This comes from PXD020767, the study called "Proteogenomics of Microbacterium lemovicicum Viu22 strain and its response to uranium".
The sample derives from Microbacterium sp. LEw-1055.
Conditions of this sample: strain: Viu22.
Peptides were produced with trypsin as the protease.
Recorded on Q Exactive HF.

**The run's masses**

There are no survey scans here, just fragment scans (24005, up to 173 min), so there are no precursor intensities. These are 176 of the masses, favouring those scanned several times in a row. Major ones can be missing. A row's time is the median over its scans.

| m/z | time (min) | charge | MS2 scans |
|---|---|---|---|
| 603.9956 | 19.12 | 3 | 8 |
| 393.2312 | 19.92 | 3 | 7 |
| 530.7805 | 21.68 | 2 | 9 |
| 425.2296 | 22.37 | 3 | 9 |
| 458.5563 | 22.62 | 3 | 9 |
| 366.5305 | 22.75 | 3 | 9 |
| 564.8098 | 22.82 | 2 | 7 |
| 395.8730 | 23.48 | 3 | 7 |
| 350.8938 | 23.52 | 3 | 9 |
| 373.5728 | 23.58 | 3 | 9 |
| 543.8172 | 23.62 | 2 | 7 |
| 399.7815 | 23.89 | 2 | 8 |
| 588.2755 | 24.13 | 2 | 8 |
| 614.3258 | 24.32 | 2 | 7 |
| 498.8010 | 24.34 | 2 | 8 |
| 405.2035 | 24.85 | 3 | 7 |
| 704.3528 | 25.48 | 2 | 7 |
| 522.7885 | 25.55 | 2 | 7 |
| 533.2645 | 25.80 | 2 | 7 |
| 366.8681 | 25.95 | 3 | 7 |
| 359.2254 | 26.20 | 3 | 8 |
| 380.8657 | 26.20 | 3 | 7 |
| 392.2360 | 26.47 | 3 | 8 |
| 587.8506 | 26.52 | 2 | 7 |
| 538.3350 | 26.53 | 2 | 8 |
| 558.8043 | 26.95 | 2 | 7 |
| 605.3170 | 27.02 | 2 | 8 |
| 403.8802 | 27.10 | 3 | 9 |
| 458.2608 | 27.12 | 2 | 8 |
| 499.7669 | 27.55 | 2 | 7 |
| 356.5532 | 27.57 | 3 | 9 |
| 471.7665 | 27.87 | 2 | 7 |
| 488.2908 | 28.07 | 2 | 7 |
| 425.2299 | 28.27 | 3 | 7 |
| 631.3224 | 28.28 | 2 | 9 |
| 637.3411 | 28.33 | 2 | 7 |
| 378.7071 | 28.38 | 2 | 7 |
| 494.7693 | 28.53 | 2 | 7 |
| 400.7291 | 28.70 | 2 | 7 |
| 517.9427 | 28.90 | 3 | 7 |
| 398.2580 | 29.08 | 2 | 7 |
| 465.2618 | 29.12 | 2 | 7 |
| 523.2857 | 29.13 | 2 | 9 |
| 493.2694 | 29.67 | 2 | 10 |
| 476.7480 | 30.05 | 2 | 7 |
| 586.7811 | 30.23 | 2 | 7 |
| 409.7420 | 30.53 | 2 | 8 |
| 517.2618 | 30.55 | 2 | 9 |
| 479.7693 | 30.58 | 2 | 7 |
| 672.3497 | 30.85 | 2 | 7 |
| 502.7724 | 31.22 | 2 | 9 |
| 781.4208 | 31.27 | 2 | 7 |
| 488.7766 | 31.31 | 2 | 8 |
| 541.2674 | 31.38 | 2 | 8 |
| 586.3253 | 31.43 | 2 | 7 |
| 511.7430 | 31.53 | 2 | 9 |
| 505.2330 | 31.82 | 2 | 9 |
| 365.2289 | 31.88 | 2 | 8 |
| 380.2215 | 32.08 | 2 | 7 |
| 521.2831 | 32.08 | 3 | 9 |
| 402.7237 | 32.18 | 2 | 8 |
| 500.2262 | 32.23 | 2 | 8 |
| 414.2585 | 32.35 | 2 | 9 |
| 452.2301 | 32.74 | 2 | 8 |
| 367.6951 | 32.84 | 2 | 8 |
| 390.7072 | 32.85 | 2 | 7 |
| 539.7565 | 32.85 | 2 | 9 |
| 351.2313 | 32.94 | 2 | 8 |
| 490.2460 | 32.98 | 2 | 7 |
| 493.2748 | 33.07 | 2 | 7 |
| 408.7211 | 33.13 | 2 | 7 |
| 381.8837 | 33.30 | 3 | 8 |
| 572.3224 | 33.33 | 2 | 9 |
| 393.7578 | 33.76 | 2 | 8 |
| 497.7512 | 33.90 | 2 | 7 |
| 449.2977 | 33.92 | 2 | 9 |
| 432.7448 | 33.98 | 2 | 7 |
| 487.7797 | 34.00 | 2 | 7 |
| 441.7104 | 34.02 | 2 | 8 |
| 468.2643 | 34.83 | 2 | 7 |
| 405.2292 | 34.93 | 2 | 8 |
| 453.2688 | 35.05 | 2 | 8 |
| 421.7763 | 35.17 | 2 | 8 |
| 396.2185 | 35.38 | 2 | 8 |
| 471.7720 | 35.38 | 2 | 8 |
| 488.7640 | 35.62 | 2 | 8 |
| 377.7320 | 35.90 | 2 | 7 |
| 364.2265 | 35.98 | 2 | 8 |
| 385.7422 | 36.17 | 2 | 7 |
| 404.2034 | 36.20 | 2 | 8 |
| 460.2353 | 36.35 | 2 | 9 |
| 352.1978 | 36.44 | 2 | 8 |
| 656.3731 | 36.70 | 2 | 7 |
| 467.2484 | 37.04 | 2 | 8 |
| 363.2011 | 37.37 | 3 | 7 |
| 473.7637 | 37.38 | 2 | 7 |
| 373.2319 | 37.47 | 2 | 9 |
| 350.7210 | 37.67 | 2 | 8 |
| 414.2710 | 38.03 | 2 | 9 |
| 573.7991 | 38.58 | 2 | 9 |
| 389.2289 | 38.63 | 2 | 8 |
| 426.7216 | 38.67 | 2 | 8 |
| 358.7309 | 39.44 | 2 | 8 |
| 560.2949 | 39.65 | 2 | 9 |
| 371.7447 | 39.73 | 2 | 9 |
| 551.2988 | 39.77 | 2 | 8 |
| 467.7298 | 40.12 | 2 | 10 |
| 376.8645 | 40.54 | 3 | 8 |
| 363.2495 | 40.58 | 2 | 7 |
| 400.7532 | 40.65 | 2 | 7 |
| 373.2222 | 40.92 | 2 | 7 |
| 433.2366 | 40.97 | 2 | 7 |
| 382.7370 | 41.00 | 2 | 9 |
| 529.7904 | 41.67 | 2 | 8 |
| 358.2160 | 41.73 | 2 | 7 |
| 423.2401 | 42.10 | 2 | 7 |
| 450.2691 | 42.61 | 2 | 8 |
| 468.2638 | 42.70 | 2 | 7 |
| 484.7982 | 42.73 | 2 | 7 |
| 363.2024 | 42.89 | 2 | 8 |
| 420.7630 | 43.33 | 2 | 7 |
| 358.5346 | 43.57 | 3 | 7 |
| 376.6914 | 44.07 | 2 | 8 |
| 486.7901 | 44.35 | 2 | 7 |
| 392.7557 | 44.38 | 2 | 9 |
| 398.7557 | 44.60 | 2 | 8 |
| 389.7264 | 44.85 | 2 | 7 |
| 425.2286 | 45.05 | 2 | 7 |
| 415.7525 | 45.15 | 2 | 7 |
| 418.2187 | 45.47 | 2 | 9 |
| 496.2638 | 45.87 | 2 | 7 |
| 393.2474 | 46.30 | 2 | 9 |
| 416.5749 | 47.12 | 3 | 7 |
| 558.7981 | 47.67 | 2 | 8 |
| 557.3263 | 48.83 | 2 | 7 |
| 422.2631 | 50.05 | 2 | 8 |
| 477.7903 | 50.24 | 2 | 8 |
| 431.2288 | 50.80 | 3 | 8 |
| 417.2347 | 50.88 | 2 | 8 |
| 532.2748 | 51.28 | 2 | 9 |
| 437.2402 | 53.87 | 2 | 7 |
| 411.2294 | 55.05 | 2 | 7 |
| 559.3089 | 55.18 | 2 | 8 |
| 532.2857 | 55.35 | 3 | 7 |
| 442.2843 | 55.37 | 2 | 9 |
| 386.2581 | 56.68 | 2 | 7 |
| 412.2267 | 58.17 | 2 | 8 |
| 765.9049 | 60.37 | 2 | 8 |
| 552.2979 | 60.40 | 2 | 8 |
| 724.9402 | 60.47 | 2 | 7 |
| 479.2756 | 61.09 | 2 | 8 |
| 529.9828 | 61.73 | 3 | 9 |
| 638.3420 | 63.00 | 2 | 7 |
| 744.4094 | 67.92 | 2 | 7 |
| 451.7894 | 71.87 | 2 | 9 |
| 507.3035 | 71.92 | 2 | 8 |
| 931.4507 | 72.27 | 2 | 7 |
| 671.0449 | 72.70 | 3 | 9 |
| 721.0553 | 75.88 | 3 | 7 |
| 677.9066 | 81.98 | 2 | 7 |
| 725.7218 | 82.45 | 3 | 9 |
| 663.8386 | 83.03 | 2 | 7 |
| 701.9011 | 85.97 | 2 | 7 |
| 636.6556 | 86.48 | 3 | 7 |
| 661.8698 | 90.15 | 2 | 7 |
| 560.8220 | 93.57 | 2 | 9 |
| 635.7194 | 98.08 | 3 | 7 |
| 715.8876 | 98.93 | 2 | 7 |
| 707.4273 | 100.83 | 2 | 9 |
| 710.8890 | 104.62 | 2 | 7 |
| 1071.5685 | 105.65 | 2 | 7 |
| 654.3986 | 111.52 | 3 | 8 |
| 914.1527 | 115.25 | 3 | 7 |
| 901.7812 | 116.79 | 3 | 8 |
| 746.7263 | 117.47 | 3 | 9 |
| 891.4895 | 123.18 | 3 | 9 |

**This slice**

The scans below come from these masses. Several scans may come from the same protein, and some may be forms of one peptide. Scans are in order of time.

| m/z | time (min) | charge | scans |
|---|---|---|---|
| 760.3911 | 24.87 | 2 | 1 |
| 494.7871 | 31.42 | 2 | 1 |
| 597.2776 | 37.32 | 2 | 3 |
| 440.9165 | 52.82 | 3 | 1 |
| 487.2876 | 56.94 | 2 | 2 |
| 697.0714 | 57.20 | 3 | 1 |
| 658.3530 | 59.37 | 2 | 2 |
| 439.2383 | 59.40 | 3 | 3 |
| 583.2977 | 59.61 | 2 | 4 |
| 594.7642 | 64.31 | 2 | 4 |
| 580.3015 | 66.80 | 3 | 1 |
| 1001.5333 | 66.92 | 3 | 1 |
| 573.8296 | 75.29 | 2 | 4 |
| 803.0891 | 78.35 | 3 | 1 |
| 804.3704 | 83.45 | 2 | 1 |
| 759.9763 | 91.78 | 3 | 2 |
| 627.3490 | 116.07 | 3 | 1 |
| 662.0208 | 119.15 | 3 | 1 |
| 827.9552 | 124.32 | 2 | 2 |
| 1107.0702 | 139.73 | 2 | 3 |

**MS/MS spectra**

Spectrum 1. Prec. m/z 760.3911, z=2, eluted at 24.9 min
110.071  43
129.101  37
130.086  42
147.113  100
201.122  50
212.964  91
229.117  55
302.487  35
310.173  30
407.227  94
Sequence: VEEGGNLANKTPYK [high]
Fragment annotation: [(129.101, "y1-H2O"), (130.086, "y1-NH3"), (147.113, "y1"), (201.122, "a2"), (229.117, "b2"), (310.173, "y2"), (407.227, "y3")]

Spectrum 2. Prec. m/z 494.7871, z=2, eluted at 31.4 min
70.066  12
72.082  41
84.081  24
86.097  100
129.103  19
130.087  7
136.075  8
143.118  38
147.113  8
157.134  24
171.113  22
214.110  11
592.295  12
Sequence: AVILTAEGSK [high]
Fragment annotation: [(72.082, "imm(V)"), (84.081, "imm(K-NH3)"), (86.097, "imm(L/I)"), (129.103, "y1-H2O"), (130.087, "y1-NH3"), (143.118, "a2"), (147.113, "y1"), (171.113, "b2"), (592.295, "y6")]

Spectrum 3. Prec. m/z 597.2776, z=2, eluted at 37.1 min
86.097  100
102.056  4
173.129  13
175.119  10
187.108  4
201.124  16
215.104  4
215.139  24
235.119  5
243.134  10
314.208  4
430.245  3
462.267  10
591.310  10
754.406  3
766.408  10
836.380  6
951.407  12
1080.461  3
Sequence: IEDNMESISR [very high]
Fragment annotation: [(86.097, "imm(L/I)"), (102.056, "imm(E)"), (173.129, "SI-CO internal"), (175.119, "y1"), (201.124, "SI internal"), (215.139, "a2"), (243.134, "b2"), (462.267, "y4"), (591.310, "y5"), (1080.461, "y9")]

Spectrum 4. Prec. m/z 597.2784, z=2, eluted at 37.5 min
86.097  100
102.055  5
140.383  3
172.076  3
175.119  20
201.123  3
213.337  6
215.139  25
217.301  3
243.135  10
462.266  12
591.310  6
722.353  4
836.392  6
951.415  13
Same precursor as scan 3 and at about the same time. The peaks in common include scan 3's b2, y1, y4 and y5.
Sequence: IEDNMESISR [very high]
Fragment annotation: [(86.097, "imm(L/I)"), (102.055, "imm(E)"), (175.119, "y1"), (201.123, "SI internal"), (215.139, "a2"), (243.135, "b2"), (462.266, "y4"), (591.310, "y5"), (722.353, "y6"), (836.392, "y7"), (951.415, "y8")]

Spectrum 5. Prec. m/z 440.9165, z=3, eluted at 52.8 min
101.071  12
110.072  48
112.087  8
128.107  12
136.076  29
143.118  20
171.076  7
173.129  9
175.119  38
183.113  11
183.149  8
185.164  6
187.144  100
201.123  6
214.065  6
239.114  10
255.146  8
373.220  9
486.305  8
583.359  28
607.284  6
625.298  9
Sequence: HTGLTDIPLTPR [high]
Fragment annotation: [(110.072, "imm(H)"), (112.087, "imm(R-NH3)"), (175.119, "y1"), (239.114, "b2"), (255.146, "y2-NH3"), (373.220, "y3"), (486.305, "y4"), (583.359, "y5"), (607.284, "b6-H2O"), (625.298, "b6")]

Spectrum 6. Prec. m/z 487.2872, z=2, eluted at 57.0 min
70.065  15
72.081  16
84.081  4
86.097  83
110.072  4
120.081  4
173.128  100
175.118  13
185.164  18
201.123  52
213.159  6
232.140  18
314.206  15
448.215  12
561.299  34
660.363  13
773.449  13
Sequence: SILVLSEGR [very high]
Fragment annotation: [(72.081, "imm(V)"), (86.097, "imm(L/I)"), (173.128, "a2"), (175.118, "y1"), (185.164, "LV-CO internal"), (201.123, "b2"), (213.159, "LV internal"), (232.140, "y2"), (314.206, "b3"), (448.215, "y4"), (561.299, "y5"), (660.363, "y6"), (773.449, "y7")]

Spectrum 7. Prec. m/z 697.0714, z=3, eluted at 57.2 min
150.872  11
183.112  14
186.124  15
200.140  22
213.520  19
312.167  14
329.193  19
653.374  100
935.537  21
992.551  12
Sequence: QVTVRPGFVIGPGKPNIPGR [low]
Fragment annotation: [(186.124, "GK internal"), (200.140, "a2"), (312.167, "y3-NH3"), (329.193, "y3"), (653.374, "y6"), (935.537, "y9"), (992.551, "y10")]

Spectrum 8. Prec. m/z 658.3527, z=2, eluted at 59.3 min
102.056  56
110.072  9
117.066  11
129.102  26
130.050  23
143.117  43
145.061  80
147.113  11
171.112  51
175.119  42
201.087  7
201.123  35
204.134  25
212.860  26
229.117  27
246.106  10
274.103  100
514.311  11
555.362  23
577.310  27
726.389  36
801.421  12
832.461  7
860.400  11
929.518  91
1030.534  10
Sequence: SGELPFLRPDGK [very high]
Fragment annotation: [(102.056, "imm(E)"), (117.066, "a2"), (129.102, "y1-H2O"), (145.061, "b2"), (147.113, "y1"), (204.134, "y2"), (246.106, "a3"), (274.103, "b3"), (514.311, "PFLR internal"), (726.389, "PFLRPD internal"), (832.461, "y7"), (929.518, "y8")]

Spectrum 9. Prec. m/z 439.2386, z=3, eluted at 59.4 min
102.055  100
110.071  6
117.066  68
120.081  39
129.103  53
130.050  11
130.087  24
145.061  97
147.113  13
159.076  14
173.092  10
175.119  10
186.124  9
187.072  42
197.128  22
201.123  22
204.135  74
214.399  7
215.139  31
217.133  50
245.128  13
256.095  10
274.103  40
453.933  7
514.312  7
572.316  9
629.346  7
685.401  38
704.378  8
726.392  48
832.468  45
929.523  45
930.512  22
Same neutral mass as scan 8, at another charge and at about the same time. Shared peaks include scan 8's b2, b3, y1, y2, y7 and y8.
Sequence: SGELPFLRPDGK [very high]
Fragment annotation: [(102.055, "imm(E)"), (117.066, "a2"), (120.081, "imm(F)"), (129.103, "y1-H2O"), (130.087, "y1-NH3"), (145.061, "b2"), (147.113, "y1"), (159.076, "GE-CO internal"), (186.124, "y2-H2O"), (187.072, "GE internal"), (204.135, "y2"), (217.133, "PF-CO internal"), (245.128, "PF internal"), (256.095, "b3-H2O"), (274.103, "b3"), (514.312, "PFLR internal"), (572.316, "y5"), (685.401, "y6"), (726.392, "PFLRPD internal"), (832.468, "y7"), (929.523, "y8")]

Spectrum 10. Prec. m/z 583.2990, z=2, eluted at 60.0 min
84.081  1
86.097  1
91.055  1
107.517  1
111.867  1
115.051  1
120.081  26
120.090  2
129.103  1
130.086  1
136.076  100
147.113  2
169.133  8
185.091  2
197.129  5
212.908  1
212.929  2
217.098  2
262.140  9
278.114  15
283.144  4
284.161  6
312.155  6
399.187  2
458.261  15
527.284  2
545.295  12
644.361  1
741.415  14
Sequence: GGYFPVSPVDK [very high]
Fragment annotation: [(84.081, "imm(K-NH3)"), (115.051, "b2"), (120.081, "imm(F)"), (129.103, "y1-H2O"), (130.086, "y1-NH3"), (136.076, "imm(Y)"), (147.113, "y1"), (169.133, "PV-CO internal"), (185.091, "SP internal"), (197.129, "PV internal"), (262.140, "y2"), (278.114, "b3"), (284.161, "PVS internal"), (312.155, "PVD internal"), (399.187, "SPVD internal"), (458.261, "y4"), (527.284, "y5-H2O"), (545.295, "y5"), (644.361, "y6"), (741.415, "y7")]

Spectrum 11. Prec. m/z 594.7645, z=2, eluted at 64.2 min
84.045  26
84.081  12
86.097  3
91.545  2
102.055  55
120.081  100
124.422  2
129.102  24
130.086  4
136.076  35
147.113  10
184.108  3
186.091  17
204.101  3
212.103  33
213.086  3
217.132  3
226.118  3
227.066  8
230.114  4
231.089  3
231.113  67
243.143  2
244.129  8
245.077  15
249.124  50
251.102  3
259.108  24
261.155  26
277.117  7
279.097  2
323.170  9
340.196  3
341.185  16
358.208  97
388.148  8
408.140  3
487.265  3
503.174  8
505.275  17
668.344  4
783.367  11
Sequence: EFEDYFPNK [very high]
Fragment annotation: [(84.045, "imm(E-H2O)"), (84.081, "imm(K-NH3)"), (102.055, "a1"), (120.081, "imm(F)"), (129.102, "y1-H2O"), (130.086, "y1-NH3"), (136.076, "imm(Y)"), (147.113, "y1"), (184.108, "PN-CO internal"), (212.103, "PN internal"), (227.066, "ED-H2O internal"), (243.143, "y2-H2O"), (244.129, "y2-NH3"), (245.077, "ED internal"), (249.124, "a2"), (251.102, "DY-CO internal"), (259.108, "b2-H2O"), (261.155, "y2"), (277.117, "b2"), (279.097, "DY internal"), (340.196, "y3-H2O"), (341.185, "y3-NH3"), (358.208, "y3"), (388.148, "b3-H2O"), (408.140, "EDY internal"), (487.265, "y4-H2O"), (503.174, "b4-H2O"), (505.275, "y4"), (668.344, "y5"), (783.367, "y6")]

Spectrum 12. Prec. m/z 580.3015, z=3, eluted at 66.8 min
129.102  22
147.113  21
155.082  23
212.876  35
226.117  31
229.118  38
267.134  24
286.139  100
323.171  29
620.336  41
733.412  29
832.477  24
Sequence: IDGMPGAAGHVLSTSLGR [high]
Fragment annotation: [(155.082, "PG internal"), (226.117, "PGA internal"), (229.118, "b2"), (286.139, "b3"), (620.336, "y6"), (733.412, "y7")]

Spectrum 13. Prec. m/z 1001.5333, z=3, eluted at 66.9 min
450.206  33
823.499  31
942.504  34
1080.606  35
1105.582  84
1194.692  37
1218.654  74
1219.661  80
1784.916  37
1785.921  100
Sequence: LRNGTEVTAYIPGEGHNLQEHSLVLVR [low]
Fragment annotation: [(823.499, "y7"), (942.504, "b9"), (1080.606, "y9"), (1105.582, "b10"), (1218.654, "b11"), (1219.661, "b11 M+1"), (1784.916, "y16")]

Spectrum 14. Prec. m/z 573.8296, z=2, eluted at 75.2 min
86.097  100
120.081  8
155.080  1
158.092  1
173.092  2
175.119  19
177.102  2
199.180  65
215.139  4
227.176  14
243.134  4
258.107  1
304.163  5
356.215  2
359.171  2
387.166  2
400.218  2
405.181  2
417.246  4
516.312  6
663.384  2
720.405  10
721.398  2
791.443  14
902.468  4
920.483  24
Sequence: LIEAGFVLER [very high]
Fragment annotation: [(86.097, "imm(L/I)"), (120.081, "imm(F)"), (158.092, "y1-NH3"), (175.119, "y1"), (199.180, "a2"), (215.139, "IE-CO internal"), (227.176, "b2"), (243.134, "IE internal"), (258.107, "EAG internal"), (304.163, "y2"), (356.215, "b3"), (400.218, "y3-NH3"), (417.246, "y3"), (516.312, "y4"), (663.384, "y5"), (720.405, "y6"), (791.443, "y7"), (902.468, "y8-H2O"), (920.483, "y8")]

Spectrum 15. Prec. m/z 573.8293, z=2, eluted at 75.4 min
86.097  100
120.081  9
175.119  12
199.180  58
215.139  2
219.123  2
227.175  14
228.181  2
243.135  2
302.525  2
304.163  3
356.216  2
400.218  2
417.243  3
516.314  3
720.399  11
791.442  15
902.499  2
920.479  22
Same precursor as scan 14 and at about the same time. Shared peaks include that scan's b3, y1, y2, y3, y4, y6, y7 and y8.
Sequence: LIEAGFVLER [very high]
Fragment annotation: [(86.097, "imm(L/I)"), (120.081, "imm(F)"), (175.119, "y1"), (199.180, "a2"), (215.139, "IE-CO internal"), (227.175, "b2"), (228.181, "b2 M+1"), (243.135, "IE internal"), (304.163, "y2"), (356.216, "b3"), (400.218, "y3-NH3"), (417.243, "y3"), (516.314, "y4"), (720.399, "y6"), (791.442, "y7"), (920.479, "y8")]

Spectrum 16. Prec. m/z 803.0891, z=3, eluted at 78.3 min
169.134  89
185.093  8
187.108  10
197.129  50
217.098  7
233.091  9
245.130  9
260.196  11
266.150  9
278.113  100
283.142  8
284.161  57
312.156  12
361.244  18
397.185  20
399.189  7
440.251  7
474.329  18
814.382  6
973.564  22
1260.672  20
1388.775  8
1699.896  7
Sequence: GGYFPVSPVDKTADLRDDITLK [high]
Fragment annotation: [(260.196, "y2"), (266.150, "PVS-H2O internal"), (278.113, "b3"), (284.161, "PVS internal"), (312.156, "PVD internal"), (361.244, "y3"), (399.189, "SPVD internal"), (440.251, "PVDK internal"), (474.329, "y4"), (973.564, "y8"), (1260.672, "y11"), (1388.775, "y12")]

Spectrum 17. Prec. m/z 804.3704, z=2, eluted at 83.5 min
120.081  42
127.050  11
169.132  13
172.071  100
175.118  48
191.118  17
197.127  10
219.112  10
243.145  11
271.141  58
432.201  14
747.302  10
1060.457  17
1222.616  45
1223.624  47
Sequence: AFTDLAEIAEDC(cam)PR [high]
Fragment annotation: [(120.081, "imm(F)"), (175.118, "y1"), (191.118, "a2"), (219.112, "b2"), (432.201, "y3"), (747.302, "y6")]

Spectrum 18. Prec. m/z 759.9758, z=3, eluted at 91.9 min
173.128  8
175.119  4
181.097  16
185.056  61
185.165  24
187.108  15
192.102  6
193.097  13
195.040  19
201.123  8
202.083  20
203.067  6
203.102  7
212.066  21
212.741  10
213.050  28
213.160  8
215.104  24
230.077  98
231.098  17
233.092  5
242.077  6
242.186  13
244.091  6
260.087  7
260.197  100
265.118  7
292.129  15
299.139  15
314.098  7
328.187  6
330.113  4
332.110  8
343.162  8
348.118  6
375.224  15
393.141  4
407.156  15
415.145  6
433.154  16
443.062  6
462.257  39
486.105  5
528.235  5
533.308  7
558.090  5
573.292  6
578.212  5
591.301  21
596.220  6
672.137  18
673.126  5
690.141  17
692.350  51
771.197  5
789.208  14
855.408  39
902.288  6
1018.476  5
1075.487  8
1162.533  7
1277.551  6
Sequence: not identified

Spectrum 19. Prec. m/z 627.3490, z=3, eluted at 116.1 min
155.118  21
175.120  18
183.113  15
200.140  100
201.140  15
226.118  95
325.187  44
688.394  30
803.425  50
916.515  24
Sequence: NIPQVPNSLLDSLEALR selected as M+1 [high]
Fragment annotation: [(175.120, "y1"), (200.140, "a2"), (226.118, "PQ internal"), (325.187, "b3"), (688.394, "y6"), (803.425, "y7"), (916.515, "y8")]

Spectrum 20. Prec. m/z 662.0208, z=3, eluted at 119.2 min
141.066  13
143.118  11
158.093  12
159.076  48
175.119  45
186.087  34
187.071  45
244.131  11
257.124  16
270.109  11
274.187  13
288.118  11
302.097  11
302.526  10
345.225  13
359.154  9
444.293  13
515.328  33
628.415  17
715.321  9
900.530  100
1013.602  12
Sequence: DADTAAAVANAIGSQLAVAVR [very high]
Fragment annotation: [(158.093, "y1-NH3"), (159.076, "a2"), (175.119, "y1"), (186.087, "AN internal"), (187.071, "b2"), (257.124, "ANA internal"), (270.109, "ADT-H2O internal"), (274.187, "y2"), (288.118, "ADT internal"), (302.097, "b3"), (345.225, "y3"), (359.154, "ADTA internal"), (444.293, "y4"), (515.328, "y5"), (628.415, "y6"), (715.321, "b8"), (900.530, "y9"), (1013.602, "y10")]

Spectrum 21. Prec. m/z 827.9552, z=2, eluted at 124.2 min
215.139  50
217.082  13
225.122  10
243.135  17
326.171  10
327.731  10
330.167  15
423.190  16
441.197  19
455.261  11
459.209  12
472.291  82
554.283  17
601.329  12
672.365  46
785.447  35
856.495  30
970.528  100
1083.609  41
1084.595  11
Sequence: ELTDLINALAEPLSR [very high]
Fragment annotation: [(215.139, "a2"), (217.082, "TD internal"), (225.122, "b2-H2O"), (243.135, "b2"), (326.171, "b3-H2O"), (330.167, "LTD internal"), (441.197, "b4-H2O"), (455.261, "y4-NH3"), (459.209, "b4"), (472.291, "y4"), (554.283, "b5-H2O"), (601.329, "y5"), (672.365, "y6"), (785.447, "y7"), (856.495, "y8"), (970.528, "y9"), (1083.609, "y10")]

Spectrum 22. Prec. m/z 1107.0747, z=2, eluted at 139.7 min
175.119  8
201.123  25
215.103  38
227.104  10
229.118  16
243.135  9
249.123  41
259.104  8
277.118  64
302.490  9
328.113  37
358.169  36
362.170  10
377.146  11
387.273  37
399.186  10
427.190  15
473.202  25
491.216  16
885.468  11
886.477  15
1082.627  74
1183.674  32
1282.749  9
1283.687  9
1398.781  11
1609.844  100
Sequence: EFVDLPDDVTPEAVLADLVR [high]
Fragment annotation: [(175.119, "y1"), (201.123, "VT internal"), (215.103, "VD internal"), (227.104, "PE internal"), (229.118, "DL internal"), (249.123, "a2"), (259.104, "b2-H2O"), (277.118, "b2"), (328.113, "PDD internal"), (362.170, "FVD internal"), (387.273, "y3"), (399.186, "TPEA internal"), (473.202, "b4-H2O"), (491.216, "b4"), (1082.627, "y10"), (1183.674, "y11"), (1282.749, "y12"), (1609.844, "y15")]

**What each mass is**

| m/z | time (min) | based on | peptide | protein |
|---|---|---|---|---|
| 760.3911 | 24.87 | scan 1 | VEEGGNLANKTPYK | a variant or close relative of glnA |
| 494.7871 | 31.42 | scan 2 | AVILTAEGSK | - |
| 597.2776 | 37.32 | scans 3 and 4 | IEDNMESISR | - |
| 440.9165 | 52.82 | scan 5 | HTGLTDIPLTPR | - |
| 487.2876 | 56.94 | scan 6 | SILVLSEGR | - |
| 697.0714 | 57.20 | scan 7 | QVTVRPGFVIGPGKPNIPGR (uncertain) | - |
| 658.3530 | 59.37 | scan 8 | SGELPFLRPDGK | - |
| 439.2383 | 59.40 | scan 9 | SGELPFLRPDGK | - |
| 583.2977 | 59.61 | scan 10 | GGYFPVSPVDK | glnA |
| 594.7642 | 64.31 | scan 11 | EFEDYFPNK | - |
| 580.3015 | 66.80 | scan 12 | IDGMPGAAGHVLSTSLGR | - |
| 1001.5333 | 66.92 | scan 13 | LRNGTEVTAYIPGEGHNLQEHSLVLVR (uncertain) | rpsL, if the peptide is right |
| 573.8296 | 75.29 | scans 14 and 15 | LIEAGFVLER | glnA |
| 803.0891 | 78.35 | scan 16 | GGYFPVSPVDKTADLRDDITLK | glnA |
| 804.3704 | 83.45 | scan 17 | AFTDLAEIAEDC(cam)PR | - |
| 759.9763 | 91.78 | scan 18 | unknown | - |
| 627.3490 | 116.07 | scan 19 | NIPQVPNSLLDSLEALR selected as M+1 | glnA |
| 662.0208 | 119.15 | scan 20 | DADTAAAVANAIGSQLAVAVR | - |
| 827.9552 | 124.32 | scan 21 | ELTDLINALAEPLSR | - |
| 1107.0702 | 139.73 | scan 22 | EFVDLPDDVTPEAVLADLVR | - |

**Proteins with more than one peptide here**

- Scans 1, 10, 14, 15, 16 and 19: 5 peptides of Glutamine synthetase (glnA, A0A2T7W6B0, Microbacterium testaceum) or of its close relatives.